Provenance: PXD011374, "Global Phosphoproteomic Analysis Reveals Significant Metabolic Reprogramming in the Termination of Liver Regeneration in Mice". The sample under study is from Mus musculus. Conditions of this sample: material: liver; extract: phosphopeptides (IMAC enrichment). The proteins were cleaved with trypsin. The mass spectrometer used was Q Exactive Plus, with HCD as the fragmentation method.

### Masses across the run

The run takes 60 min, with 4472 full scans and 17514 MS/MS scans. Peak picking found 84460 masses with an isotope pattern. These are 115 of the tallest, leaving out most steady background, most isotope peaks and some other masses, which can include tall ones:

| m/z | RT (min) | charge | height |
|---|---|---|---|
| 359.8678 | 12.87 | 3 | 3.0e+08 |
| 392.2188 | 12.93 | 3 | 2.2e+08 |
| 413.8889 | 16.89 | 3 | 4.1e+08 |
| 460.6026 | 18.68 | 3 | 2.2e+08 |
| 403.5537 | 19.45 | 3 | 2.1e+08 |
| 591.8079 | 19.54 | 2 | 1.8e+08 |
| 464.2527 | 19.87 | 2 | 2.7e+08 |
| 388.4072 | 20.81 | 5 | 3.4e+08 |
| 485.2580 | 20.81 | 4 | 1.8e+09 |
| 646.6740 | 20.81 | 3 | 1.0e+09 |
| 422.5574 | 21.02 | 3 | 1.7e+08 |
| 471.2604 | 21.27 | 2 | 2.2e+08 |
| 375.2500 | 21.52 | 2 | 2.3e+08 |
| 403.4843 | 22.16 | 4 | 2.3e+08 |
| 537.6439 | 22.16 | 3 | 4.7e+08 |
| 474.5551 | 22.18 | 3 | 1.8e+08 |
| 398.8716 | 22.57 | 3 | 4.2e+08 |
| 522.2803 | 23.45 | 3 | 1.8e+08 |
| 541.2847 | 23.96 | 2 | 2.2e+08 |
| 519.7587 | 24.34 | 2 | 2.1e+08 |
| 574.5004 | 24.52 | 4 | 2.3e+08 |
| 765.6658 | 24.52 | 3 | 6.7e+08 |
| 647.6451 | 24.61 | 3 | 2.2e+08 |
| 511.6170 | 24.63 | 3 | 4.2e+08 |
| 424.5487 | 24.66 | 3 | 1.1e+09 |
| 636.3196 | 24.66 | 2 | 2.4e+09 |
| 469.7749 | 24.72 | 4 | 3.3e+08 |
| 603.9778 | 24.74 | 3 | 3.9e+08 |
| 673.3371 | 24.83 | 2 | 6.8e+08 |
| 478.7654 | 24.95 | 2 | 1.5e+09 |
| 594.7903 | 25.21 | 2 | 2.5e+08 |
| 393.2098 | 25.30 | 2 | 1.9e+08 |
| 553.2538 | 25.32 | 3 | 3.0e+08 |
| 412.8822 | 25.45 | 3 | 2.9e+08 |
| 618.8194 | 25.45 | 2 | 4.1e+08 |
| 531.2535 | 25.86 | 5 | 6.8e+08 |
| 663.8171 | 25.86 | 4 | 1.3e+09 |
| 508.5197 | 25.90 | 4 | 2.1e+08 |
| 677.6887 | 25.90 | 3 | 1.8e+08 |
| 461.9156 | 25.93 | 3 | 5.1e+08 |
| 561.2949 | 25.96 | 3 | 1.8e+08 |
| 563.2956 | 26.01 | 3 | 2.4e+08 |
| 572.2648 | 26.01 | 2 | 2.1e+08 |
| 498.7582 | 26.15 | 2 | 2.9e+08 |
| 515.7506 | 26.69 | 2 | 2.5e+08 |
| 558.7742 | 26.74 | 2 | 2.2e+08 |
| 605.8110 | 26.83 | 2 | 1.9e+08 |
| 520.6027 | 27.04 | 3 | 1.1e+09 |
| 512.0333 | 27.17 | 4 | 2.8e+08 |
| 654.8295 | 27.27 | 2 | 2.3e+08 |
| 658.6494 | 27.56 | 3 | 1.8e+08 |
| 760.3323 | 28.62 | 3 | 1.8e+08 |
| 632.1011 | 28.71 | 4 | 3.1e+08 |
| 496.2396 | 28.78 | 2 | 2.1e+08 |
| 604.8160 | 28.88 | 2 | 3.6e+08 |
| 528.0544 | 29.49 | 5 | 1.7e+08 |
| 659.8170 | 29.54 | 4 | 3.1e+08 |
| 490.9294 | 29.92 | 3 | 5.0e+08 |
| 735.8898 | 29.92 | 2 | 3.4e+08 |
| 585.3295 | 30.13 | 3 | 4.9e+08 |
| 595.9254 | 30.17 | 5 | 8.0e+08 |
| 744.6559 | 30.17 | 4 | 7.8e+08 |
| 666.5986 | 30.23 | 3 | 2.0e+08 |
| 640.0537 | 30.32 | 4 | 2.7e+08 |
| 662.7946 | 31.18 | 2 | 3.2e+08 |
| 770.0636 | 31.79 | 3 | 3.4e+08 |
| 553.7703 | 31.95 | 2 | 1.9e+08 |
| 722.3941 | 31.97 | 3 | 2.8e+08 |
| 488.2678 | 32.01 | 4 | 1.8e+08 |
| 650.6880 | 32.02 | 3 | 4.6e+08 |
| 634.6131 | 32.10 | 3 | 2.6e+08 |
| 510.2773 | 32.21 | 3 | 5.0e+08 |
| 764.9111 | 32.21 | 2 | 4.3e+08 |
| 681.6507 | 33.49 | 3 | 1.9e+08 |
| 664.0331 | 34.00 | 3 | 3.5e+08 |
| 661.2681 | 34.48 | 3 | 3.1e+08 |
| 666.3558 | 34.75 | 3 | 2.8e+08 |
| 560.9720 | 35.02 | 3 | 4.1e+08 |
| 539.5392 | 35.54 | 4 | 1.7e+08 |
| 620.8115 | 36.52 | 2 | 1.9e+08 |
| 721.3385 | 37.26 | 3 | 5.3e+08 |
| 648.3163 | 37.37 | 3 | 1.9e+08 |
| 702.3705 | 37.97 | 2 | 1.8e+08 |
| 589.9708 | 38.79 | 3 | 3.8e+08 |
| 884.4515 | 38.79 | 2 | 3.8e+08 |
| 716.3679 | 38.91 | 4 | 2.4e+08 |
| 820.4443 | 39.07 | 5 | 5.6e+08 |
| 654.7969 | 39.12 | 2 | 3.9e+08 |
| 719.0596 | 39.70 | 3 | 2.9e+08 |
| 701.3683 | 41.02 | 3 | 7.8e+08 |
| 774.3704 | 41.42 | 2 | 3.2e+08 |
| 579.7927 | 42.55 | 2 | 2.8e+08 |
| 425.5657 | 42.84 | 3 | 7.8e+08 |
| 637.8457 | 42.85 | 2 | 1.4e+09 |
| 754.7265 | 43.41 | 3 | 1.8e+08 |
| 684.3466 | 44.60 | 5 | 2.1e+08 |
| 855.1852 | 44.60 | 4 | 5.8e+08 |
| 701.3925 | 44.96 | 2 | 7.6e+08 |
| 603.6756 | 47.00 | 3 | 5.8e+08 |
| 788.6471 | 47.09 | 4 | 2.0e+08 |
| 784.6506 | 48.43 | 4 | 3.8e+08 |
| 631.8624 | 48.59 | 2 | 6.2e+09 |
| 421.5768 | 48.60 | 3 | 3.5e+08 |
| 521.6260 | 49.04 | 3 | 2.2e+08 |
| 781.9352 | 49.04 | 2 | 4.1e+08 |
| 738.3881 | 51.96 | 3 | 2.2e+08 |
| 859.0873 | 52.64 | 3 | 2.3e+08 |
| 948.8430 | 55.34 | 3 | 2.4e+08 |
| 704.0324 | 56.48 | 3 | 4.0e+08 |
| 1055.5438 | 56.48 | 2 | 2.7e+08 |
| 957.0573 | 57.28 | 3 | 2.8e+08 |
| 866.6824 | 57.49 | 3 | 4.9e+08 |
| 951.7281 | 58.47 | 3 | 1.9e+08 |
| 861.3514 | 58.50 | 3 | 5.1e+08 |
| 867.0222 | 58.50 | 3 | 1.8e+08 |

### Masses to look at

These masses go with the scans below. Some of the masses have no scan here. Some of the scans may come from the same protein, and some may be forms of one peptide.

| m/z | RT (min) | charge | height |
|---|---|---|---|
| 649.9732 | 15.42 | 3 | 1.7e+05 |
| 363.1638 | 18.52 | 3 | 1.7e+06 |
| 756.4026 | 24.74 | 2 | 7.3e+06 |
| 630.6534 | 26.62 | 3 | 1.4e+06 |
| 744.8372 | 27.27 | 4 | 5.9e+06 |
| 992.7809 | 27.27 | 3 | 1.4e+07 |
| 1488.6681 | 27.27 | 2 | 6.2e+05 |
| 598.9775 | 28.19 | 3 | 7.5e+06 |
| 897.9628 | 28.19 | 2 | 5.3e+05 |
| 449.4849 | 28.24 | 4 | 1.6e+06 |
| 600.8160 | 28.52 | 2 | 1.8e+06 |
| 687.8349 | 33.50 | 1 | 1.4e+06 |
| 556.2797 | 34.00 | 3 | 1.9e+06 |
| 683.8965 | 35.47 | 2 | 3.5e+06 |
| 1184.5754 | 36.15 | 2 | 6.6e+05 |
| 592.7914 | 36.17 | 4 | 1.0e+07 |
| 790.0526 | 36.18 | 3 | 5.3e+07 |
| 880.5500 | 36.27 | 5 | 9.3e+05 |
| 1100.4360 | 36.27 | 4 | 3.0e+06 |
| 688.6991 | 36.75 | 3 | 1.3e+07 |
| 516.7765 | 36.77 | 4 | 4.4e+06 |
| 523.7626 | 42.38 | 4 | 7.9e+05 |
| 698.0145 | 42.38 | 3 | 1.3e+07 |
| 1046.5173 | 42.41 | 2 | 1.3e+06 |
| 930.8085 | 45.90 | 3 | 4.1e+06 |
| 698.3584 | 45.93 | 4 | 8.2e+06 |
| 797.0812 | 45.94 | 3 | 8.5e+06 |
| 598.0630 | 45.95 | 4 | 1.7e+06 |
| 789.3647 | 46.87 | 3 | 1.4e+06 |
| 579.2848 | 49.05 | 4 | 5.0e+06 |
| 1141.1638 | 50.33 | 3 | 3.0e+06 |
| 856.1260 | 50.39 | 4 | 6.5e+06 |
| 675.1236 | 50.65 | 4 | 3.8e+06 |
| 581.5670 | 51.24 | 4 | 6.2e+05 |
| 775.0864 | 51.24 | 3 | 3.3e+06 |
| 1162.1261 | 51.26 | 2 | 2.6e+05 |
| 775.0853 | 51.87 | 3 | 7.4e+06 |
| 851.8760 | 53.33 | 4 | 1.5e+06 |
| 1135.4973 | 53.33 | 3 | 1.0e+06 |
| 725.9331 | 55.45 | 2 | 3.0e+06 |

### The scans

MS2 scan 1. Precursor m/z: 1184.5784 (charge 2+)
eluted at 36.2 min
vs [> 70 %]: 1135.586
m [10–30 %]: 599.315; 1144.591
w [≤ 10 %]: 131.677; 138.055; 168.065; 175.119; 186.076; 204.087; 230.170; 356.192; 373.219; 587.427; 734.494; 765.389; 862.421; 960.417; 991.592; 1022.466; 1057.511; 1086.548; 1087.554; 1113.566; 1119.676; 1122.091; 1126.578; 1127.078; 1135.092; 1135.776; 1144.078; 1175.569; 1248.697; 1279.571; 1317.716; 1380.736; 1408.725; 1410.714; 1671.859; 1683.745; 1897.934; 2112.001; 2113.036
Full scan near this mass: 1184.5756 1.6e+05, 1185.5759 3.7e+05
Candidate sequences:
1. [TMT6plex]-K[TMT6plex]FQEQEC[Carbamidomethyl]PPS[Phospho]PEPTR: 99%
From: Ras-related protein R-Ras2 (Rras2, P62071)
Matched peaks: 175.119: y1, 373.219: y3, 599.315: y5, 960.417: y8, 587.427: b1, 734.494: b2, 991.592: b4, 1248.697: b6, 1408.725: b7, 356.192: y3-NH3, 765.389: y7-H3PO4, 1022.466: y9-H3PO4, 1279.571: y11-H3PO4, 1683.745: y14-H3PO4, 1671.859: b10-H3PO4, 1897.934: b12-H3PO4, 1380.736: a7, 1135.586: prec-H3PO4 2+, 1175.569: prec-H2O 2+, 230.170: tag ion

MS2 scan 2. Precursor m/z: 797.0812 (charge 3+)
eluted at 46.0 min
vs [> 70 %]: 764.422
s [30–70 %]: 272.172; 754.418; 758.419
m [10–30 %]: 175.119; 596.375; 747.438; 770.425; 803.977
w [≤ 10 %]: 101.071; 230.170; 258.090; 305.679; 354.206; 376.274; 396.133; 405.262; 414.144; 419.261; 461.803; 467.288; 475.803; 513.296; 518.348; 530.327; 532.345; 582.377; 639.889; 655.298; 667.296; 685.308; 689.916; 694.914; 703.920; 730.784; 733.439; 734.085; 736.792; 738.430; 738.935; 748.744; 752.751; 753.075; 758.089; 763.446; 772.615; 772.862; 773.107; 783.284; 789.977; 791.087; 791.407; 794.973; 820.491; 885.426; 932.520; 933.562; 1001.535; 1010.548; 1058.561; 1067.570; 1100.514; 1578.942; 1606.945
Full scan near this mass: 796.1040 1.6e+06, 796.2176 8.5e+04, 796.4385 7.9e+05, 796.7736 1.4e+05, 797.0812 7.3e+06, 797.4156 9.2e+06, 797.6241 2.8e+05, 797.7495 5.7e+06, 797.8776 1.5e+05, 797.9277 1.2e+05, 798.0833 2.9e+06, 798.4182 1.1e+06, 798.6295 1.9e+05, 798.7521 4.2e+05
Candidate sequences:
1. [TMT6plex]-GSRPPLILQSQSLPC[Carbamidomethyl]SS[Phospho]PR: 95%
From: Nipped-B-like protein (Nipbl, Q6KCD5)
Matched peaks: 175.119: y1, 272.172: y2, 783.284: y6, 530.327: b3, 419.261: b6 2+, 475.803: b7 2+, 532.345: b8 2+, 596.375: b9 2+, 639.889: b10 2+, 703.920: b11 2+, 747.438: b12 2+, 1606.945: b13, 803.977: b13 2+, 932.520: b15 2+, 685.308: y6-H3PO4, 885.426: y8-H3PO4, 1100.514: y10-H3PO4, 513.296: b3-NH3, 305.679: b4-NH3 2+, 354.206: b5-NH3 2+, 820.491: b6-NH3, 467.288: b7-NH3 2+, 694.914: b11-H2O 2+, 738.430: b12-H2O 2+, 794.973: b13-H2O 2+, 1010.548: b17-H3PO4 2+, 764.422: prec-H3PO4 3+, 791.407: prec-NH3 3+, 258.090: int(PC[Carbamidomethyl]), 101.071: imm. Q, 230.170: tag ion, 738.935: b12-H2O 2+ isotope

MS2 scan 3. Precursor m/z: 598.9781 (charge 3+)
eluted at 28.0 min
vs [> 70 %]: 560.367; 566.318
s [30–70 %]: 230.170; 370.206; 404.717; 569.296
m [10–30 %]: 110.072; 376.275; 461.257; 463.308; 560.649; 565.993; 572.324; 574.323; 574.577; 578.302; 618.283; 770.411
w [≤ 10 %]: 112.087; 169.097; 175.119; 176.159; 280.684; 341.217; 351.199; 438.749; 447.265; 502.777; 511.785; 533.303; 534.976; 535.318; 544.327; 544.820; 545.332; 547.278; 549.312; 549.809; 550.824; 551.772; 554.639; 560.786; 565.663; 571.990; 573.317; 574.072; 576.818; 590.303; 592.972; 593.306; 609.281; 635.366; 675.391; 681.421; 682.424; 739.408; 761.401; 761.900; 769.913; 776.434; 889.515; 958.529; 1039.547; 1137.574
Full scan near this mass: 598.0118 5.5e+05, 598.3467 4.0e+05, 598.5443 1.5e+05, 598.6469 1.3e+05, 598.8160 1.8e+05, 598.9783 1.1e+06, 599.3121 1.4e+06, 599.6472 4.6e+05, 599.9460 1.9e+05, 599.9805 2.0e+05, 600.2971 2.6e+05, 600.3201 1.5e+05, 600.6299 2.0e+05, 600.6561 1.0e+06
Candidate sequences:
1. [TMT6plex]-HRTDS[Phospho]LTDPSK[TMT6plex]: 99%
From: Circadian locomoter output cycles protein kaput (Clock, O08785)
Matched peaks: 376.275: y1, 463.308: y2, 560.367: y3, 280.684: y3 2+, 675.391: y4, 776.434: y5, 889.515: y6, 739.408: b4, 370.206: b4 2+, 618.283: b8 2+, 404.717: b5-H3PO4 2+, 461.257: b6-H3PO4 2+, 511.785: b7-H3PO4 2+, 551.772: b7-H2O 2+, 1137.574: b8-H3PO4, 569.296: b8-H3PO4 2+, 609.281: b8-H2O 2+, 566.318: prec-H3PO4 3+, 592.972: prec-H2O 3+, 593.306: prec-NH3 3+, 110.072: imm. H, 112.087: imm. R-NH3, 230.170: tag ion

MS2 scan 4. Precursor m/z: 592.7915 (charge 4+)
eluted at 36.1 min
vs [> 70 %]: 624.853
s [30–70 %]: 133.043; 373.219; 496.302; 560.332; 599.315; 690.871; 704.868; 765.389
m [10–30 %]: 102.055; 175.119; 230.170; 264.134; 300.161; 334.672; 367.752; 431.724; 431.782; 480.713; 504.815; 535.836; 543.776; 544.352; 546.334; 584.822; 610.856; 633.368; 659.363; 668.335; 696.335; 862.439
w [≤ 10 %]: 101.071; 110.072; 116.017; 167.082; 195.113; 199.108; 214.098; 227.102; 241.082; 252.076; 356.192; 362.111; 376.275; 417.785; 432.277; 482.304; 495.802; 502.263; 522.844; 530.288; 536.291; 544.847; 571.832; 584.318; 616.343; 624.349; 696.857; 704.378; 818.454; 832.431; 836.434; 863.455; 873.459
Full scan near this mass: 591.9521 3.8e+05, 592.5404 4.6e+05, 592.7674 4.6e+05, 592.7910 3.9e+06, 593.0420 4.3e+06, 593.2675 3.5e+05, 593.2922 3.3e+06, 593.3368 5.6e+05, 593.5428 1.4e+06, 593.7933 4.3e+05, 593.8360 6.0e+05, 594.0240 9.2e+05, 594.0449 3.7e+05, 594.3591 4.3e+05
Same neutral mass as scan 1, at another charge and at about the same time. The peaks in common include that scan's y1, y3 and y5.
Candidate sequences:
1. [TMT6plex]-K[TMT6plex]FQEQEC[Carbamidomethyl]PPS[Phospho]PEPTR: 99%
From: Ras-related protein R-Ras2 (Rras2, P62071)
Matched peaks: 175.119: y1, 373.219: y3, 502.263: y4, 599.315: y5, 300.161: y5 2+, 480.713: y8 2+, 367.752: b2 2+, 431.782: b3 2+, 496.302: b4 2+, 560.332: b5 2+, 624.853: b6 2+, 704.868: b7 2+, 356.192: y3-NH3, 668.335: y6-H3PO4, 334.672: y6-H3PO4 2+, 765.389: y7-H3PO4, 862.439: y8-H3PO4, 431.724: y8-H3PO4 2+, 616.343: b6-NH3 2+, 836.434: b10-H3PO4 2+, 195.113: int(PP), 199.108: int(PT), 227.102: int(PE), 362.111: int(PPS[Phospho]), 101.071: imm. Q, 102.055: imm. E, 133.043: imm. C(cam), 230.170: tag ion

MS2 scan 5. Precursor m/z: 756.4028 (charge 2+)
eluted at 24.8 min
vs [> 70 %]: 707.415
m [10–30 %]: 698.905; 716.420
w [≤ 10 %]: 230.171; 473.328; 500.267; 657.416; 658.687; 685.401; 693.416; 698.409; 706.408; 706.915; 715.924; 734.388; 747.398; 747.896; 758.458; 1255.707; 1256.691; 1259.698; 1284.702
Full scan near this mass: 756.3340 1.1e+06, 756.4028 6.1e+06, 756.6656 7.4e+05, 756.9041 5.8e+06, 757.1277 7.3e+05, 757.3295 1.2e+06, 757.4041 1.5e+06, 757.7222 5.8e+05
Candidate sequences:
1. [TMT6plex]-S[Phospho]NSRTPSPK[TMT6plex]: 65%
2. [TMT6plex]-SNS[Phospho]RTPSPK[TMT6plex]: 35%
Localization is not certain.
From: ERBB receptor feedback inhibitor 1 (Errfi1, Q99JZ7)
Matched peaks (top candidate): 473.328: y2, 657.416: y4, 758.458: y5, 500.267: b3-H3PO4, 707.415: prec-H3PO4 2+, 747.398: prec-H2O 2+, 747.896: prec-NH3 2+, 230.171: tag ion

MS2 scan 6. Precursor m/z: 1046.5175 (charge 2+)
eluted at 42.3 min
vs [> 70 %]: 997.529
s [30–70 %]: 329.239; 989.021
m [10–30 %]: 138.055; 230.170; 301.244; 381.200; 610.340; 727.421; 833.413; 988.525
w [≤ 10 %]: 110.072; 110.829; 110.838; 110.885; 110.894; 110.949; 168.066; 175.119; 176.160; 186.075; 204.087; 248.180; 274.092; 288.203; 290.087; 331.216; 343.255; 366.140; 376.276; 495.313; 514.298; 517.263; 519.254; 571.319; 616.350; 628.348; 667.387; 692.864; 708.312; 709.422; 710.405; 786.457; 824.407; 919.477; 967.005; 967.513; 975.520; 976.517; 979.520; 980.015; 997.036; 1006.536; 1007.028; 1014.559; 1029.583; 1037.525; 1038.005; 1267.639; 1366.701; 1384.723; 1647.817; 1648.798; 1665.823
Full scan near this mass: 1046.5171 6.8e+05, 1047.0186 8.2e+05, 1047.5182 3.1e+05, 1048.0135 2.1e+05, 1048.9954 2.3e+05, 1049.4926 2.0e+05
Candidate sequences:
1. [TMT6plex]-VPS[Phospho]DSSLGTPDGRPELR: 85%
From: Cdc42-interacting protein 4 (Trip10, Q8CJ53)
Matched peaks: 175.119: y1, 288.203: y2, 514.298: y4, 727.421: y6, 1384.723: y13, 692.864: y13 2+, 329.239: b1, 708.312: b4, 1366.701: y13-H2O, 1665.823: y16-H3PO4, 833.413: y16-H3PO4 2+, 495.313: b3-H3PO4, 610.340: b4-H3PO4, 1267.639: b11-H3PO4, 301.244: a1, 997.529: prec-H3PO4 2+, 1038.005: prec-NH3 2+, 230.170: tag ion

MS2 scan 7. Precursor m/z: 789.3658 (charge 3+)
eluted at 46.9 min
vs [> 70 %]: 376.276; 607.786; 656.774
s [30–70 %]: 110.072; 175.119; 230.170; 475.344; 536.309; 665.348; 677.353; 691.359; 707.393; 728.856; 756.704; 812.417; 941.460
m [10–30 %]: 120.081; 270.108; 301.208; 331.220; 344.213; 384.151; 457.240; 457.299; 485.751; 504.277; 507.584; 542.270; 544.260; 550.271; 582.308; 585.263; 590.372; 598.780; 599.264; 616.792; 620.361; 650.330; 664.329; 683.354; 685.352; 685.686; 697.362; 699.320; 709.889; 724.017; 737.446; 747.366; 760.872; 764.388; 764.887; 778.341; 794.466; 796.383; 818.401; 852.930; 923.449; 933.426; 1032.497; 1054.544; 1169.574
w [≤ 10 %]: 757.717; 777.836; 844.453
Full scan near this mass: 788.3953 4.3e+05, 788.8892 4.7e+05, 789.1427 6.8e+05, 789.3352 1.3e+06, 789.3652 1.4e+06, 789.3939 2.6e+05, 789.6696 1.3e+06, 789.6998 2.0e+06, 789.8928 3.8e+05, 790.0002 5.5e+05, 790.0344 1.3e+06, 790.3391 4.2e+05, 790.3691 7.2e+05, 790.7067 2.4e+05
Candidate sequences:
1. [TMT6plex]-NIYSHS[Phospho]GEDIEFEC[Carbamidomethyl]K[TMT6plex]: 98%
From: Complement factor H-related protein C (Cfhr4, Q0KHD3)
Matched peaks: 376.276: y1, 536.309: y2, 665.348: y3, 812.417: y4, 941.460: y5, 1054.544: y6, 1169.574: y7, 344.213: b1, 457.299: b2, 620.361: b3, 707.393: b4, 844.453: b5, 599.264: b8 2+, 656.774: b9 2+, 777.836: b11 2+, 923.449: y5-H2O, 457.240: b6-H3PO4 2+, 485.751: b7-H3PO4 2+, 550.271: b8-H3PO4 2+, 607.786: b9-H3PO4 2+, 664.329: b10-H3PO4 2+, 728.856: b11-H3PO4 2+, 756.704: prec-H3PO4 3+, 110.072: imm. H, 120.081: imm. F, 230.170: tag ion, 778.341: b11 2+ isotope

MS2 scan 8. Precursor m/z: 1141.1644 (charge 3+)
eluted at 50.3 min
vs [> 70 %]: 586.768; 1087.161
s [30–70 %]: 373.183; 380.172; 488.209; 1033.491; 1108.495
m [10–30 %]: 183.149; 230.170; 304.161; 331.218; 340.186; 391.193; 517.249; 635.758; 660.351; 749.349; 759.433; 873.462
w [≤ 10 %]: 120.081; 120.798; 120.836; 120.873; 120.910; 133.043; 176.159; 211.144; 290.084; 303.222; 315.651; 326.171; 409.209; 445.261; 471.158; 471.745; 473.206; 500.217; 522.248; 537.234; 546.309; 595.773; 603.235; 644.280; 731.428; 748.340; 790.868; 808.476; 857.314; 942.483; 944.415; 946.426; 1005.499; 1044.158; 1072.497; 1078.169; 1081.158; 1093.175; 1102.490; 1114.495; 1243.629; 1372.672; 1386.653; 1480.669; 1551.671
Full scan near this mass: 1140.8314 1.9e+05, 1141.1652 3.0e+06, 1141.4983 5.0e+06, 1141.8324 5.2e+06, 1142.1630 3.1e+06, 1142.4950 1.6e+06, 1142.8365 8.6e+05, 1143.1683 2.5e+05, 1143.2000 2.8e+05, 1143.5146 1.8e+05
Candidate sequences:
1. [TMT6plex]-TNTNVNC[Carbamidomethyl]PIEC[Carbamidomethyl]FM[Oxidation]PLDVQADRDDS[Phospho]RE: 99%
From: Fibronectin (Fn1, P11276)
Matched peaks: 304.161: y2, 471.158: y3, 857.314: y6, 635.758: y10 2+, 331.218: b1, 445.261: b2, 546.309: b3, 660.351: b4, 873.462: b6, 1033.491: b7, 1243.629: b9, 1372.672: b10, 373.183: y3-H3PO4, 488.209: y4-H3PO4, 603.235: y5-H3PO4, 380.172: y6-H3PO4 2+, 473.206: y8-H3PO4 2+, 537.234: y9-H3PO4 2+, 586.768: y10-H3PO4 2+, 644.280: y11-H3PO4 2+, 749.349: y13-H3PO4 2+, 303.222: a1, 1005.499: a7, 1108.495: prec-H3PO4 3+, 183.149: int(PI-CO), 211.144: int(PI), 326.171: int(PLD), 340.186: int(PIE), 500.217: int(C[Carbamidomethyl]PIE), 120.081: imm. F, 133.043: imm. C(cam), 230.170: tag ion

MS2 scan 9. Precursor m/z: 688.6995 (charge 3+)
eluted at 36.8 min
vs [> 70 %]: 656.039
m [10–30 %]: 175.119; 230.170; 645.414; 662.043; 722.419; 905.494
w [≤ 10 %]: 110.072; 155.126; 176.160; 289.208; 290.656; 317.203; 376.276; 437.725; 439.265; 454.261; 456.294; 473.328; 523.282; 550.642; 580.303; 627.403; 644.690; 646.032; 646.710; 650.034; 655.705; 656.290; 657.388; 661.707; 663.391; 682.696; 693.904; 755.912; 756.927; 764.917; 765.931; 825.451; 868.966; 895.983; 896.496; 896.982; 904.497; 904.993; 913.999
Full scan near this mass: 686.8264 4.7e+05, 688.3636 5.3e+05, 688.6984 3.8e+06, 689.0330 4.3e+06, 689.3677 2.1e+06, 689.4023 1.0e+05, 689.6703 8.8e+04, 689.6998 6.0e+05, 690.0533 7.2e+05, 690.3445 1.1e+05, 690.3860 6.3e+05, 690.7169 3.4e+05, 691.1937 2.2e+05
Candidate sequences:
1. [TMT6plex]-SHS[Phospho]GPAGSFNK[TMT6plex]PAIR: 90%
From: ERBB receptor feedback inhibitor 1 (Errfi1, Q99JZ7)
Matched peaks: 175.119: y1, 456.294: y4, 693.904: y11 2+, 722.419: y12 2+, 317.203: b1, 454.261: b2, 439.265: y4-NH3, 756.927: y13-H3PO4 2+, 825.451: y14-H3PO4 2+, 523.282: b3-H3PO4, 580.303: b4-H3PO4, 290.656: b4-H3PO4 2+, 755.912: b11-H3PO4 2+, 896.496: b14-H3PO4 2+, 289.208: a1, 656.039: prec-H3PO4 3+, 682.696: prec-H2O 3+, 110.072: imm. H, 230.170: tag ion

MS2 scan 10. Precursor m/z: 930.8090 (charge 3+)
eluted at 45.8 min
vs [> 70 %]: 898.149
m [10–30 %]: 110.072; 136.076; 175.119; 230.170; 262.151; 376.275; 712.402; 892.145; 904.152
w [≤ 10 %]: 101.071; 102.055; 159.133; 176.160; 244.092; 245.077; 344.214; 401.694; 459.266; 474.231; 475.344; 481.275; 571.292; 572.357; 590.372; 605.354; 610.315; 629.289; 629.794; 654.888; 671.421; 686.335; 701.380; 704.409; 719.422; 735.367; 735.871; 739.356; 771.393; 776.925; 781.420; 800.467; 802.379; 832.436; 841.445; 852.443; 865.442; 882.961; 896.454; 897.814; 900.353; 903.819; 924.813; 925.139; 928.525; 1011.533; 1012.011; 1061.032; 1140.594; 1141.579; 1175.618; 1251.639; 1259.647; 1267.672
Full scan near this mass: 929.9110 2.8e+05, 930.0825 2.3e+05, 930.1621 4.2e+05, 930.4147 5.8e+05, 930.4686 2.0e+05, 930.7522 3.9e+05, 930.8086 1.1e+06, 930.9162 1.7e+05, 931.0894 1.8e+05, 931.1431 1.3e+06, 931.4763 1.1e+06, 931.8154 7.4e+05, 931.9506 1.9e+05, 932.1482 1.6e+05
Candidate sequences:
1. [TMT6plex]-NHEELK[TMT6plex]VDEET[Phospho]QEVLGNLR: 99%
From: 45 kDa calcium-binding protein (Sdf4, Q61112)
Matched peaks: 175.119: y1, 459.266: y4, 572.357: y5, 671.421: y6, 800.467: y7, 928.525: y8, 344.214: b1, 481.275: b2, 610.315: b3, 739.356: b4, 852.443: b5, 605.354: b6 2+, 654.888: b7 2+, 712.402: b8 2+, 776.925: b9 2+, 841.445: b10 2+, 1140.594: y10-H3PO4, 832.436: b10-H2O 2+, 882.961: b11-H3PO4 2+, 898.149: prec-H3PO4 3+, 924.813: prec-H2O 3+, 925.139: prec-NH3 3+, 245.077: int(DE), 101.071: imm. Q, 102.055: imm. E, 110.072: imm. H, 230.170: tag ion

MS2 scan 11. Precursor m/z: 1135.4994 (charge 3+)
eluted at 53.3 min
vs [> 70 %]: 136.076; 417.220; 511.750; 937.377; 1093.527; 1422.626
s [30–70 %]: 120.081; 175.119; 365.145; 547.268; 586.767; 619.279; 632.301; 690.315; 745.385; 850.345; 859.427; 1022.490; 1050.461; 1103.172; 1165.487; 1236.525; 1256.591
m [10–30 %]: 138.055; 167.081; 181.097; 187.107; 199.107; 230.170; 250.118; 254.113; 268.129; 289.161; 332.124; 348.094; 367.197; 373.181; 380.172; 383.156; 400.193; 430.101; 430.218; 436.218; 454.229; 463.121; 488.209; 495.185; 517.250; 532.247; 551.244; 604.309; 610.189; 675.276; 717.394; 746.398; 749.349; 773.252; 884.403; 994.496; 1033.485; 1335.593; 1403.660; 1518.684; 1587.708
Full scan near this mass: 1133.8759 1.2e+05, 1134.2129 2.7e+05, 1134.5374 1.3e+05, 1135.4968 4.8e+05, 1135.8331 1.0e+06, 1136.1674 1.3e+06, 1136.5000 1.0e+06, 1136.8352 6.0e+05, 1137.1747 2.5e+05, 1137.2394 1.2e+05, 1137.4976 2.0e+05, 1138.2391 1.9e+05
Candidate sequences:
1. [TMT6plex]-GC[Carbamidomethyl]GQINYAYFDS[Phospho]PTVSVADLSC[Carbamidomethyl]ASDQNR: 90%
2. [TMT6plex]-GC[Carbamidomethyl]GQINYAYFDSPT[Phospho]VSVADLSC[Carbamidomethyl]ASDQNR: 10%
Localization is not certain.
From: ERBB receptor feedback inhibitor 1 (Errfi1, Q99JZ7)
Matched peaks (top candidate): 175.119: y1, 289.161: y2, 417.220: y3, 532.247: y4, 619.279: y5, 690.315: y6, 850.345: y7, 937.377: y8, 1050.461: y9, 1165.487: y10, 1236.525: y11, 1335.593: y12, 1422.626: y13, 632.301: b4, 745.385: b5, 859.427: b6, 1022.490: b7, 1093.527: b8, 1256.591: b9, 1403.660: b10, 1518.684: b11, 400.193: y3-NH3, 1587.708: b12-H3PO4, 604.309: a4, 717.394: a5, 994.496: a7, 181.097: int(PT-H2O), 187.107: int(VS), 199.107: int(PT), 430.101: int(FDS[Phospho]), 120.081: imm. F, 136.076: imm. Y, 230.170: tag ion

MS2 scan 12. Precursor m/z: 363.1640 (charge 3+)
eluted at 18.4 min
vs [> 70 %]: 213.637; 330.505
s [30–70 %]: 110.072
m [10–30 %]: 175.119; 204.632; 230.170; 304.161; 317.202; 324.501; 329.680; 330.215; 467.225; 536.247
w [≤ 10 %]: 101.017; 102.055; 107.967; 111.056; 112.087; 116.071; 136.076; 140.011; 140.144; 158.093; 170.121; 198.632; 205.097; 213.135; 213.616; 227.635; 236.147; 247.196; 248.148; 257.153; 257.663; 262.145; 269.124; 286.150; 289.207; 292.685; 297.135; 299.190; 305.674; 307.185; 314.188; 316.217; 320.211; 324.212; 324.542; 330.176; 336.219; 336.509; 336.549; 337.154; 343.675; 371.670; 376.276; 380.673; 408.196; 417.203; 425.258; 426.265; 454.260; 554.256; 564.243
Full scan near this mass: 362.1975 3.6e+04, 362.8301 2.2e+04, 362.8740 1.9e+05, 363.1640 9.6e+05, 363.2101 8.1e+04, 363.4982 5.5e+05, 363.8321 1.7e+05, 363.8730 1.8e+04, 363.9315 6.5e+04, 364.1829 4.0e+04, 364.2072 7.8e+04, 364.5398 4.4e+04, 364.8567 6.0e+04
Candidate sequences: no reliable match

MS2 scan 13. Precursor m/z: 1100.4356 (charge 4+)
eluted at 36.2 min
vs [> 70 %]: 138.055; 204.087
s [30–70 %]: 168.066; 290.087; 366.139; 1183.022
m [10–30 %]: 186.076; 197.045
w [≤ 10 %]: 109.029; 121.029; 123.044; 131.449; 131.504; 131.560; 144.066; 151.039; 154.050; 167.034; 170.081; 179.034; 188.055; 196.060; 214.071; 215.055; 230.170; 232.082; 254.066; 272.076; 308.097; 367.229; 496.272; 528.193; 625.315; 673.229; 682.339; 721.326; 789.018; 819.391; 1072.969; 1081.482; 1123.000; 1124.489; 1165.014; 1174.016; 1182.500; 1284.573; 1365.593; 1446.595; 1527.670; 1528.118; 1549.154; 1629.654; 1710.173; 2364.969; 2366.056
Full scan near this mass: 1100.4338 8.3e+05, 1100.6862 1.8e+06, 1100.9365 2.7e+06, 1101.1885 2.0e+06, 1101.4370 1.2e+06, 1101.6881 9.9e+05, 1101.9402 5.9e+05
Candidate sequences:
1. [TMT6plex]-HEEGHMLN[Glycan:HexNAc4Hex5NeuGc2]C[Carbamidomethyl]TC[Carbamidomethyl]FGQGR: 90%
From: Fibronectin (Fn1, P11276)
Matched peaks: 367.229: b1, 496.272: b2, 625.315: b3, 682.339: b4, 819.391: b5, 138.055: HexNAc fragment oxonium, 144.066: HexNAc fragment oxonium, 168.066: HexNAc-2H2O oxonium, 186.076: HexNAc-H2O oxonium, 204.087: HexNAc oxonium, 290.087: NeuGc-H2O oxonium, 308.097: NeuGc oxonium, 366.139: HexHexNAc oxonium, 528.193: Hex2HexNAc oxonium, 721.326: Y0 3+, 789.018: Y1 3+, 1081.482: Y0 2+, 1183.022: Y1 2+, 1284.573: Y2 2+, 1365.593: Y3 2+, 1446.595: Y4 2+, 230.170: tag ion

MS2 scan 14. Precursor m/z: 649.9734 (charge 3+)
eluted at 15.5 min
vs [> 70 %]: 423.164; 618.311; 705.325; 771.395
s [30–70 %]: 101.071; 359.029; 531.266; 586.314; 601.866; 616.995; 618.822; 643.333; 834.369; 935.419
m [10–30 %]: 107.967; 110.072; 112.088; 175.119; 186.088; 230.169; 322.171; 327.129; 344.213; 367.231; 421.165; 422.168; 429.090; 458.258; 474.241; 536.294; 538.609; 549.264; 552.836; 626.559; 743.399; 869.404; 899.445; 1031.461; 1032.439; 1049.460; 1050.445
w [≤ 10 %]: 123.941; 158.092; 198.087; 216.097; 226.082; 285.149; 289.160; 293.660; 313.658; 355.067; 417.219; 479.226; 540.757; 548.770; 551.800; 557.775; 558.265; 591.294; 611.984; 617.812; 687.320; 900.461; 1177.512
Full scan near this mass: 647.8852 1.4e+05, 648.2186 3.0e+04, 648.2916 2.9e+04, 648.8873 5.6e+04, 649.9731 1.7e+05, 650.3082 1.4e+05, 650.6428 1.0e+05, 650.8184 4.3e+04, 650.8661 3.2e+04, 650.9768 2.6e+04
Candidate sequences:
1. [TMT6plex]-NNQGQQNTESSGGQGGR: 99%
From: TAF15 RNA polymerase II, TATA box binding protein (TBP)-associated factor (Taf15, Q8BQ46)
Matched peaks: 175.119: y1, 289.160: y3, 417.219: y4, 474.241: y5, 531.266: y6, 705.325: y8, 834.369: y9, 935.419: y10, 1049.460: y11, 1177.512: y12, 344.213: b1, 458.258: b2, 586.314: b3, 643.333: b4, 771.395: b5, 899.445: b6, 158.092: y1-NH3, 687.320: y8-H2O, 1031.461: y11-H2O, 1032.439: y11-NH3, 743.399: a5, 186.088: int(QG), 198.087: int(NT-H2O), 216.097: int(NT), 101.071: imm. Q, 112.088: imm. R-NH3, 230.169: tag ion

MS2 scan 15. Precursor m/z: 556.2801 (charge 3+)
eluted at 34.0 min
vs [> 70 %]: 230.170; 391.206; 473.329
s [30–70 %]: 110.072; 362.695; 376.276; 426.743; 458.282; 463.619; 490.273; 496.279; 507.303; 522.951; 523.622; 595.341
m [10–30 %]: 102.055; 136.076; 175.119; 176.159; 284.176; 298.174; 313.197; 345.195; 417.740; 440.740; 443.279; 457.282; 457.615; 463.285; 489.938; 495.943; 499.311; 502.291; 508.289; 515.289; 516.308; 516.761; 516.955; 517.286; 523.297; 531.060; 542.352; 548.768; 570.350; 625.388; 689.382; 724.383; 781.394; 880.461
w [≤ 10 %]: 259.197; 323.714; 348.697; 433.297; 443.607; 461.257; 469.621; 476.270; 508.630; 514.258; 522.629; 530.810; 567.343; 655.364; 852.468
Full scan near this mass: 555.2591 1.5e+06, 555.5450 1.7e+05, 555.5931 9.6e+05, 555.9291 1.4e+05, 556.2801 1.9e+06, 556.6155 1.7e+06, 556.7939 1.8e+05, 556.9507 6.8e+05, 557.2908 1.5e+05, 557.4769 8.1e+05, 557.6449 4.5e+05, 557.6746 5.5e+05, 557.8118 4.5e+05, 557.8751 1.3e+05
Candidate sequences:
1. [TMT6plex]-LDHEGVM[Oxidation]S[Phospho]PK[TMT6plex]: 99%
From: Trinucleotide repeat-containing gene 18 protein (Tnrc18, Q80WC3)
Matched peaks: 376.276: y1, 473.329: y2, 458.282: b2, 595.341: b3, 298.174: b3 2+, 724.383: b4, 362.695: b4 2+, 391.206: b5 2+, 440.740: b6 2+, 514.258: b7 2+, 542.352: y3-H3PO4, 689.382: y4-H3PO4, 345.195: y4-H3PO4 2+, 548.768: b8-H3PO4 2+, 567.343: a3, 523.622: prec-H3PO4 3+, 102.055: imm. E, 110.072: imm. H, 230.170: tag ion

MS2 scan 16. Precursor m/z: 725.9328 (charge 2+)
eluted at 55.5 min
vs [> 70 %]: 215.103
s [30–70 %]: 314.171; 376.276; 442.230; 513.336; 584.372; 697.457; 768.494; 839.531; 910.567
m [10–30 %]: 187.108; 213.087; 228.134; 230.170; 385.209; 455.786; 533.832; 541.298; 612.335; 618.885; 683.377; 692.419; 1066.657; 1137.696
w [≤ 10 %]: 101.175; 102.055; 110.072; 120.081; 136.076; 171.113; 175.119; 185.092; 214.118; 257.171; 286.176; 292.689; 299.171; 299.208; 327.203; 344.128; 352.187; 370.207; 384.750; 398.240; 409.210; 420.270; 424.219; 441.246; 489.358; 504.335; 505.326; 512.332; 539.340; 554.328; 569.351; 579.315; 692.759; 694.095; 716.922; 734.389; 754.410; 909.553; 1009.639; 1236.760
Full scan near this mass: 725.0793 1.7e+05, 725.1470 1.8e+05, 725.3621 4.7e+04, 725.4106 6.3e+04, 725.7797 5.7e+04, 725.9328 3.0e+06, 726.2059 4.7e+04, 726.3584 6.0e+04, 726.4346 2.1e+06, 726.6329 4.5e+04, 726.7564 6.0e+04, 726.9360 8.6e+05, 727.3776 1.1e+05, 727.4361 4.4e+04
Candidate sequences: none found

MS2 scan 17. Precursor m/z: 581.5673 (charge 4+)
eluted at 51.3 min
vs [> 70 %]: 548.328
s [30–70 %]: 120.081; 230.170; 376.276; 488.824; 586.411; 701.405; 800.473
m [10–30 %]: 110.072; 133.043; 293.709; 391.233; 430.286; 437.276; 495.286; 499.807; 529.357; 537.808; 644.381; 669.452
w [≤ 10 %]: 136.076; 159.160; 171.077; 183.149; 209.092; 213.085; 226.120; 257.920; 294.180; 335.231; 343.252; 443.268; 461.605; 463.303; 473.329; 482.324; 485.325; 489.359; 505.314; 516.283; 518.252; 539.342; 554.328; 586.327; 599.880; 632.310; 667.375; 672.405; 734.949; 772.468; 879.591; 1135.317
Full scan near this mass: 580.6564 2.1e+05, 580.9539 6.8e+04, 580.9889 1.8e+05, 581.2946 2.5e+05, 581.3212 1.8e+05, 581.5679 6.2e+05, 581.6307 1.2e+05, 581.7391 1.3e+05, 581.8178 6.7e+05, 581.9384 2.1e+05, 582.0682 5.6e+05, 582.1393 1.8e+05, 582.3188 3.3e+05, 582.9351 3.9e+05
Candidate sequences:
1. [TMT6plex]-LSVN[Deamidated]GVC[Carbamidomethyl]TSTPPLT[Phospho]PIK[TMT6plex]: 90%
From: ERBB receptor feedback inhibitor 1 (Errfi1, Q99JZ7)
Matched peaks: 376.276: y1, 489.359: y2, 586.411: y3, 293.709: y3 2+, 537.808: y7 2+, 343.252: b1, 430.286: b2, 529.357: b3, 644.381: b4, 701.405: b5, 800.473: b6, 669.452: y4-H3PO4, 335.231: y4-H3PO4 2+, 879.591: y6-H3PO4, 488.824: y7-H3PO4 2+, 539.342: y8-H3PO4 2+, 133.043: imm. C(cam), 230.170: tag ion

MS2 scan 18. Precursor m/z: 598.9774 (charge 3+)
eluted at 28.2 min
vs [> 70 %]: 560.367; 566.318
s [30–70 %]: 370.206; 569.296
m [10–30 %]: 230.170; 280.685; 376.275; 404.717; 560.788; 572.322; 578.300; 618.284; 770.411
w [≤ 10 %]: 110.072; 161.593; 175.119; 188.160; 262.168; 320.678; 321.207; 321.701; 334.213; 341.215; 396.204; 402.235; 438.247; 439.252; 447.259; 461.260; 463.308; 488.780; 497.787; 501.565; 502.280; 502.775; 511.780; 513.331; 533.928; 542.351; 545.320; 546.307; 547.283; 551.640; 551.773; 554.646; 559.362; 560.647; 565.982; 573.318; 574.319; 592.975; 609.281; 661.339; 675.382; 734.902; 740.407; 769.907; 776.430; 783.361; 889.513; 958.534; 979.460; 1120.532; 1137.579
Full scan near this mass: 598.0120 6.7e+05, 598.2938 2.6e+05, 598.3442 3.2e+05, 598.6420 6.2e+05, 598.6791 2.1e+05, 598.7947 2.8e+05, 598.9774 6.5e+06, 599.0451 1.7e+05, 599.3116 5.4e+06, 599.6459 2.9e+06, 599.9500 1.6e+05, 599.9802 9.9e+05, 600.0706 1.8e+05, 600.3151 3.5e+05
Same precursor as scan 3 and at about the same time. The peaks in common include that scan's b8 2+, y1, y2, y3, y3 2+, y4, y5 and y6.
Candidate sequences:
1. [TMT6plex]-HRTDS[Phospho]LTDPSK[TMT6plex]: 99%
From: Circadian locomoter output cycles protein kaput (Clock, O08785)
Matched peaks: 376.275: y1, 463.308: y2, 560.367: y3, 280.685: y3 2+, 675.382: y4, 776.430: y5, 889.513: y6, 262.168: b2 2+, 370.206: b4 2+, 1120.532: b7, 618.284: b8 2+, 542.351: y3-H2O, 958.534: y7-H3PO4, 404.717: b5-H3PO4 2+, 461.260: b6-H3PO4 2+, 511.780: b7-H3PO4 2+, 551.773: b7-H2O 2+, 1137.579: b8-H3PO4, 569.296: b8-H3PO4 2+, 609.281: b8-H2O 2+, 661.339: b10-H3PO4 2+, 566.318: prec-H3PO4 3+, 592.975: prec-H2O 3+, 110.072: imm. H, 230.170: tag ion

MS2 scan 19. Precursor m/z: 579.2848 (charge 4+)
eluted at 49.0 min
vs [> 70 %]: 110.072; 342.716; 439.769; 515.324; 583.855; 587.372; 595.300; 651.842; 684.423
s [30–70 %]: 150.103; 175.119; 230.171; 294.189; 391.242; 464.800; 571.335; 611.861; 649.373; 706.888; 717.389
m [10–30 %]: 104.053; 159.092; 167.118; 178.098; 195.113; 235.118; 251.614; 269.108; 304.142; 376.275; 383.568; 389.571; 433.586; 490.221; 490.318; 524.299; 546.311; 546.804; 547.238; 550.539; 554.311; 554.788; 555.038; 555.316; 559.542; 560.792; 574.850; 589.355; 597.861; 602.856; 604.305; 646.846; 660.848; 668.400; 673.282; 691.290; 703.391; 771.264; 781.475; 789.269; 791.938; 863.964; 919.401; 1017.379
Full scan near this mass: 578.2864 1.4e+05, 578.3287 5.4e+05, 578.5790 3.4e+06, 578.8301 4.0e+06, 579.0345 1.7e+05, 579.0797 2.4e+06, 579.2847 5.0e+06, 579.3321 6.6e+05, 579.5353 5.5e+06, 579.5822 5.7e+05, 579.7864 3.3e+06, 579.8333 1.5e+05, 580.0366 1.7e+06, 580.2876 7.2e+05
Candidate sequences: unknown

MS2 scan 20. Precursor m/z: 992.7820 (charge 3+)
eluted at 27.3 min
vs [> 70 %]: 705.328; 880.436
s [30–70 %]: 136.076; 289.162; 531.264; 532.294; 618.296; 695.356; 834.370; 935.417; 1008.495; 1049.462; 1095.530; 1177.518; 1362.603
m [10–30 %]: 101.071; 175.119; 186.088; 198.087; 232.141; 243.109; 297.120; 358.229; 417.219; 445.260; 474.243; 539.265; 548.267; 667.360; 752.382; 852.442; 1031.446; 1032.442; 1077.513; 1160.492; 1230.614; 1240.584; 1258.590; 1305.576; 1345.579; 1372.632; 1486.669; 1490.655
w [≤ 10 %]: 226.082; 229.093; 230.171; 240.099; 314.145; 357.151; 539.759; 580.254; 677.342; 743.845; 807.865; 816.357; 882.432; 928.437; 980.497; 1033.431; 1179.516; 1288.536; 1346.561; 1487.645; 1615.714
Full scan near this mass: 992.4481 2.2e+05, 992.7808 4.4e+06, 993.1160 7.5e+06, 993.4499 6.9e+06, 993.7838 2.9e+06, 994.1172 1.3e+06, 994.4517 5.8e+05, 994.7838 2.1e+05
Against scan 14, this peptide measures about 1028.43 Da heavier. The peaks in common include scan 14's y4, y5, y6, y8, y9, y10, y11 and y12. Shifted by that mass: that scan's b1 to 1372.632 (b10 here), b2 to 1486.669 (b11 here).
Candidate sequences:
1. [TMT6plex]-QSSYGQQSYNNQGQQNTESSGGQGGR: 99%
From: TAF15 RNA polymerase II, TATA box binding protein (TBP)-associated factor (Taf15, Q8BQ46)
Matched peaks: 175.119: y1, 232.141: y2, 289.162: y3, 417.219: y4, 474.243: y5, 531.264: y6, 618.296: y7, 705.328: y8, 834.370: y9, 935.417: y10, 1049.462: y11, 1177.518: y12, 1305.576: y13, 1362.603: y14, 1490.655: y15, 358.229: b1, 445.260: b2, 532.294: b3, 695.356: b4, 752.382: b5, 880.436: b6, 1008.495: b7, 1095.530: b8, 1258.590: b9, 1372.632: b10, 1486.669: b11, 816.357: y9-H2O, 1031.446: y11-H2O, 1032.442: y11-NH3, 1160.492: y12-NH3, 580.254: y12-H2O 2+, 1345.579: y14-NH3, 677.342: b4-H2O, 1077.513: b8-H2O, 1240.584: b9-H2O, 667.360: a4, 852.442: a6, 980.497: a7, 186.088: int(GQ), 229.093: int(NN), 243.109: int(NQ), 314.145: int(GQQ), 357.151: int(NNQ), 101.071: imm. Q, 136.076: imm. Y, 230.171: tag ion

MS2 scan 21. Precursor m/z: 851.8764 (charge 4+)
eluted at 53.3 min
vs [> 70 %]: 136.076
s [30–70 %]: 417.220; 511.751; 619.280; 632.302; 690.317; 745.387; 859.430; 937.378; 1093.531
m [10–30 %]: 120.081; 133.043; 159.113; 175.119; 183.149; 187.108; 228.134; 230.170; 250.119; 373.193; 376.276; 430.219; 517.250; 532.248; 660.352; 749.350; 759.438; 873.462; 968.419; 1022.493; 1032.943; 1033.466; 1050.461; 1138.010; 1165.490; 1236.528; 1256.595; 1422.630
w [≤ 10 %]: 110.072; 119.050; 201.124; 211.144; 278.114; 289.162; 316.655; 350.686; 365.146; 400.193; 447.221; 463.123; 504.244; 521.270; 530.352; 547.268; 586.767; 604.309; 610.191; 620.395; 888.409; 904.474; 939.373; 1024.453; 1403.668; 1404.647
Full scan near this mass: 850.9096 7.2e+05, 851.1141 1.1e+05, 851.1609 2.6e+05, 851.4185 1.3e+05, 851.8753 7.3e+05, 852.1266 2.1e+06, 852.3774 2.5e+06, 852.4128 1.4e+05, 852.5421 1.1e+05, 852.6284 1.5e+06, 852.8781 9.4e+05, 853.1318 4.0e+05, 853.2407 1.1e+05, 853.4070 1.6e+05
The same neutral mass as scan 11, at another charge and at about the same time. Recurring here: scan 11's y4, y5, y6, y8, y9, y10, y11 and y13.
Candidate sequences:
1. [TMT6plex]-GC[Carbamidomethyl]GQINYAYFDS[Phospho]PTVSVADLSC[Carbamidomethyl]ASDQNR: 90%
2. [TMT6plex]-GC[Carbamidomethyl]GQINYAYFDSPT[Phospho]VSVADLSC[Carbamidomethyl]ASDQNR: 5%
Localization is not certain.
From: ERBB receptor feedback inhibitor 1 (Errfi1, Q99JZ7)
Matched peaks (top candidate): 175.119: y1, 289.162: y2, 417.220: y3, 532.248: y4, 619.280: y5, 690.317: y6, 937.378: y8, 1050.461: y9, 1165.490: y10, 1236.528: y11, 1422.630: y13, 447.221: b2, 504.244: b3, 632.302: b4, 745.387: b5, 859.430: b6, 1022.493: b7, 1093.531: b8, 1256.595: b9, 1403.668: b10, 400.193: y3-NH3, 604.309: a4, 159.113: int(VS-CO), 187.108: int(VS), 201.124: int(TV), 228.134: int(IN), 250.119: int(NY-CO), 278.114: int(NY), 120.081: imm. F, 133.043: imm. C(cam), 136.076: imm. Y, 230.170: tag ion

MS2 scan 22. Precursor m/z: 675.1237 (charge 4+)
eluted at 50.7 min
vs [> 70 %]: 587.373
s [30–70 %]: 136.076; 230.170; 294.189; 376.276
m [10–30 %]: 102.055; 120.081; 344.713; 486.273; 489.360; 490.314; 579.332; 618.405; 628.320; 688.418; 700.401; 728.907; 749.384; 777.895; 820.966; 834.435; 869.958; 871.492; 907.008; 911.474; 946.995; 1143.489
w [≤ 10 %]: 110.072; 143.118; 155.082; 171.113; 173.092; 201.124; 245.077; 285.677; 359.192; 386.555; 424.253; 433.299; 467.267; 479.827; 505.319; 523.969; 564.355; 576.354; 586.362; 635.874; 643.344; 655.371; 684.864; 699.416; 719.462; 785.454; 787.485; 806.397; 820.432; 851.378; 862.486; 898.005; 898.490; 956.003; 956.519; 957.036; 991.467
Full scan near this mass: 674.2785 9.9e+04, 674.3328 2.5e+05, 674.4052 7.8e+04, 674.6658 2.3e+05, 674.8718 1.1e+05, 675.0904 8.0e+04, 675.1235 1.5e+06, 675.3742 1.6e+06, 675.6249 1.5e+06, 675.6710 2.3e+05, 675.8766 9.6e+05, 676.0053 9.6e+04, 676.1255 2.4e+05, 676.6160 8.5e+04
Candidate sequences:
1. [TMT6plex]-VSES[Phospho]EGK[TMT6plex]LEGLATAVTPNK[TMT6plex]: 55%
2. [TMT6plex]-VS[Phospho]ESEGK[TMT6plex]LEGLATAVTPNK[TMT6plex]: 45%
Localization is not certain.
From: Oxysterol-binding protein-related protein 11 (Osbpl11, Q8CI95)
Matched peaks (top candidate): 376.276: y1, 490.314: y2, 587.373: y3, 294.189: y3 2+, 688.418: y4, 344.713: y4 2+, 787.485: y5, 628.320: b7 2+, 684.864: b8 2+, 749.384: b9 2+, 777.895: b10 2+, 834.435: b11 2+, 869.958: b12 2+, 956.003: b14 2+, 285.677: y3-NH3 2+, 579.332: b7-H3PO4 2+, 635.874: b8-H3PO4 2+, 700.401: b9-H3PO4 2+, 728.907: b10-H3PO4 2+, 785.454: b11-H3PO4 2+, 820.966: b12-H3PO4 2+, 871.492: b13-H3PO4 2+, 911.474: b13-H2O 2+, 907.008: b14-H3PO4 2+, 946.995: b14-H2O 2+, 143.118: int(GL-CO), 155.082: int(AT-H2O), 171.113: int(GL), 173.092: int(AT), 201.124: int(VT), 102.055: imm. E, 230.170: tag ion

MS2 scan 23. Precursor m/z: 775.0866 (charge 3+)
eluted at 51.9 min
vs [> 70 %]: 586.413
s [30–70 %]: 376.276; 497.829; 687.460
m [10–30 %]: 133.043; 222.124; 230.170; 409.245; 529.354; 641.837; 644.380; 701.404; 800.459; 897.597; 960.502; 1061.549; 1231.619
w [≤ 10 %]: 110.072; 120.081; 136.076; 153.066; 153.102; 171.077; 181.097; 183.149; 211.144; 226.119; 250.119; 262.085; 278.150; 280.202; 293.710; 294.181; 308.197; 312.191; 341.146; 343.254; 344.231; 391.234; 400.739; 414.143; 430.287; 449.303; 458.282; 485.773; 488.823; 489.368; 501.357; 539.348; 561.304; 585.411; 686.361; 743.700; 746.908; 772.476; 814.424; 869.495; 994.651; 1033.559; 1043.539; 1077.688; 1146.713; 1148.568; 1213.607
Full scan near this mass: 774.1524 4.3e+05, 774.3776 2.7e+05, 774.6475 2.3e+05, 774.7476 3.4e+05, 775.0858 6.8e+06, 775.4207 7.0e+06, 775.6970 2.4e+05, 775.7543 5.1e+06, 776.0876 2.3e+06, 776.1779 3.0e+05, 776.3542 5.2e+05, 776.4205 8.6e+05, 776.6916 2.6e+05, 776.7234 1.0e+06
The same neutral mass as scan 17, in a different charge state. A modification may sit on another residue here, which would move the fragments between the two sites. Recurring here: that scan's b1, b2, b3, b4, b5, y1, y3 and y3 2+.
Candidate sequences:
1. [TMT6plex]-LSVN[Deamidated]GVC[Carbamidomethyl]T[Phospho]STPPLTPIK[TMT6plex]: 90%
From: ERBB receptor feedback inhibitor 1 (Errfi1, Q99JZ7)
Matched peaks: 376.276: y1, 586.413: y3, 293.710: y3 2+, 687.460: y4, 344.231: y4 2+, 897.597: y6, 449.303: y6 2+, 994.651: y7, 497.829: y7 2+, 343.254: b1, 430.287: b2, 529.354: b3, 644.380: b4, 701.404: b5, 960.502: b7, 488.823: y7-H2O 2+, 1077.688: y8-H2O, 539.348: y8-H2O 2+, 1043.539: b8-H3PO4, 1231.619: b10-H3PO4, 501.357: a3, 183.149: int(PL-CO), 211.144: int(PL), 294.181: int(PLT-H2O), 308.197: int(PPL), 312.191: int(PLT), 409.245: int(TPPL), 133.043: imm. C(cam), 230.170: tag ion

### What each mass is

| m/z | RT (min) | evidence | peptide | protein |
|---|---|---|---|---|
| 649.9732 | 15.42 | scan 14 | [TMT6plex]-NNQGQQNTESSGGQGGR | Taf15 |
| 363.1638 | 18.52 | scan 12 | unknown | - |
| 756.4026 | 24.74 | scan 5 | [TMT6plex]-S[Phospho]NSRTPSPK[TMT6plex] (site uncertain) | Errfi1 |
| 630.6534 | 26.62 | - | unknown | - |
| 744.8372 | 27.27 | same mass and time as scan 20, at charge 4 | [TMT6plex]-QSSYGQQSYNNQGQQNTESSGGQGGR | Taf15 |
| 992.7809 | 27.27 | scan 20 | [TMT6plex]-QSSYGQQSYNNQGQQNTESSGGQGGR | Taf15 |
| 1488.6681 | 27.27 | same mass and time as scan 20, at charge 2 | [TMT6plex]-QSSYGQQSYNNQGQQNTESSGGQGGR | Taf15 |
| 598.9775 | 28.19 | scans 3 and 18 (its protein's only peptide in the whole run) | [TMT6plex]-HRTDS[Phospho]LTDPSK[TMT6plex] | Clock (rests on one peptide) |
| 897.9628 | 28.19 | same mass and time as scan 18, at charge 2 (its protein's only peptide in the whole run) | [TMT6plex]-HRTDS[Phospho]LTDPSK[TMT6plex] | Clock (rests on one peptide) |
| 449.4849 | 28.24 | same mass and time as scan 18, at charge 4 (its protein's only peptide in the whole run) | [TMT6plex]-HRTDS[Phospho]LTDPSK[TMT6plex] | Clock (rests on one peptide) |
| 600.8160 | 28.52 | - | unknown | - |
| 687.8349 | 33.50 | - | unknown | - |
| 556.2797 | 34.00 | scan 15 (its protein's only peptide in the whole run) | [TMT6plex]-LDHEGVM[Oxidation]S[Phospho]PK[TMT6plex] | Tnrc18 (rests on one peptide) |
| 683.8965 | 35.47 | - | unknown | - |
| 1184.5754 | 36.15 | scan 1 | [TMT6plex]-K[TMT6plex]FQEQEC[Carbamidomethyl]PPS[Phospho]PEPTR | Rras2 |
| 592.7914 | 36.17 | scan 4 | [TMT6plex]-K[TMT6plex]FQEQEC[Carbamidomethyl]PPS[Phospho]PEPTR | Rras2 |
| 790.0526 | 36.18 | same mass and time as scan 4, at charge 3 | [TMT6plex]-K[TMT6plex]FQEQEC[Carbamidomethyl]PPS[Phospho]PEPTR | Rras2 |
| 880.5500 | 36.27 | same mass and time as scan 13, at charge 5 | [TMT6plex]-HEEGHMLN[Glycan:HexNAc4Hex5NeuGc2]C[Carbamidomethyl]TC[Carbamidomethyl]FGQGR | Fn1 |
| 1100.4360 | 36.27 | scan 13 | [TMT6plex]-HEEGHMLN[Glycan:HexNAc4Hex5NeuGc2]C[Carbamidomethyl]TC[Carbamidomethyl]FGQGR | Fn1 |
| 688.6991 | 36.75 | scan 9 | [TMT6plex]-SHS[Phospho]GPAGSFNK[TMT6plex]PAIR | Errfi1 |
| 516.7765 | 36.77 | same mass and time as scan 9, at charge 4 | [TMT6plex]-SHS[Phospho]GPAGSFNK[TMT6plex]PAIR | Errfi1 |
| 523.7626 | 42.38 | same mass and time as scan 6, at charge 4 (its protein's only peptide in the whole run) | [TMT6plex]-VPS[Phospho]DSSLGTPDGRPELR | Trip10 (rests on one peptide) |
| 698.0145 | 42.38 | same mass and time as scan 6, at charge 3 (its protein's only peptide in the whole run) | [TMT6plex]-VPS[Phospho]DSSLGTPDGRPELR | Trip10 (rests on one peptide) |
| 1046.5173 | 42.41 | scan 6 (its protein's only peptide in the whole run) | [TMT6plex]-VPS[Phospho]DSSLGTPDGRPELR | Trip10 (rests on one peptide) |
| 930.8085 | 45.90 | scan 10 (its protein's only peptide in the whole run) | [TMT6plex]-NHEELK[TMT6plex]VDEET[Phospho]QEVLGNLR | Sdf4 (rests on one peptide) |
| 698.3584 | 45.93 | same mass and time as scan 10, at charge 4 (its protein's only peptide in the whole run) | [TMT6plex]-NHEELK[TMT6plex]VDEET[Phospho]QEVLGNLR | Sdf4 (rests on one peptide) |
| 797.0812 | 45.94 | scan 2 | [TMT6plex]-GSRPPLILQSQSLPC[Carbamidomethyl]SS[Phospho]PR | Nipbl |
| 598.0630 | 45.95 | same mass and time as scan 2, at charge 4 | [TMT6plex]-GSRPPLILQSQSLPC[Carbamidomethyl]SS[Phospho]PR | Nipbl |
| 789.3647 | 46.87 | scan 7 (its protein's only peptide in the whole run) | [TMT6plex]-NIYSHS[Phospho]GEDIEFEC[Carbamidomethyl]K[TMT6plex] | Cfhr4 (rests on one peptide) |
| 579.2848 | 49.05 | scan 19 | unknown | - |
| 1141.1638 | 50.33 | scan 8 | [TMT6plex]-TNTNVNC[Carbamidomethyl]PIEC[Carbamidomethyl]FM[Oxidation]PLDVQADRDDS[Phospho]RE | Fn1 |
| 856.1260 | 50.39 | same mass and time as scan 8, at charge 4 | [TMT6plex]-TNTNVNC[Carbamidomethyl]PIEC[Carbamidomethyl]FM[Oxidation]PLDVQADRDDS[Phospho]RE | Fn1 |
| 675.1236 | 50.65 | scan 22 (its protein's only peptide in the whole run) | [TMT6plex]-VSES[Phospho]EGK[TMT6plex]LEGLATAVTPNK[TMT6plex] (site uncertain) | Osbpl11 (rests on one peptide) |
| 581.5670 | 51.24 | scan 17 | [TMT6plex]-LSVN[Deamidated]GVC[Carbamidomethyl]TSTPPLT[Phospho]PIK[TMT6plex] | Errfi1 |
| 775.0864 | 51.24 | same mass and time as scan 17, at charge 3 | [TMT6plex]-LSVN[Deamidated]GVC[Carbamidomethyl]TSTPPLT[Phospho]PIK[TMT6plex] | Errfi1 |
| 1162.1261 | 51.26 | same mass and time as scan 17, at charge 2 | [TMT6plex]-LSVN[Deamidated]GVC[Carbamidomethyl]TSTPPLT[Phospho]PIK[TMT6plex] | Errfi1 |
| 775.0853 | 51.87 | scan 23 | [TMT6plex]-LSVN[Deamidated]GVC[Carbamidomethyl]T[Phospho]STPPLTPIK[TMT6plex] | Errfi1 |
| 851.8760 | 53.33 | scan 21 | [TMT6plex]-GC[Carbamidomethyl]GQINYAYFDS[Phospho]PTVSVADLSC[Carbamidomethyl]ASDQNR (site uncertain) | Errfi1 |
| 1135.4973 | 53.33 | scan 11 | [TMT6plex]-GC[Carbamidomethyl]GQINYAYFDS[Phospho]PTVSVADLSC[Carbamidomethyl]ASDQNR (site uncertain) | Errfi1 |
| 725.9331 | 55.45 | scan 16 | unknown | - |

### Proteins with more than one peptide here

- Scans 5, 9, 11, 17, 21 and 23: 4 peptides of ERBB receptor feedback inhibitor 1 (Errfi1, Q99JZ7). These scans cover residues 117-133, 203-230, 249-263 and 327-335 of its 461 residues.
- Scans 8 and 13: 2 peptides of Fibronectin (Fn1, P11276). These scans cover residues 535-550 and 2452-2477 of its 2477 residues.
- Scans 14 and 20: 2 peptides of TAF15 RNA polymerase II, TATA box binding protein (TBP)-associated factor (Taf15, Q8BQ46). These scans cover residues 75-100 of its 557 residues.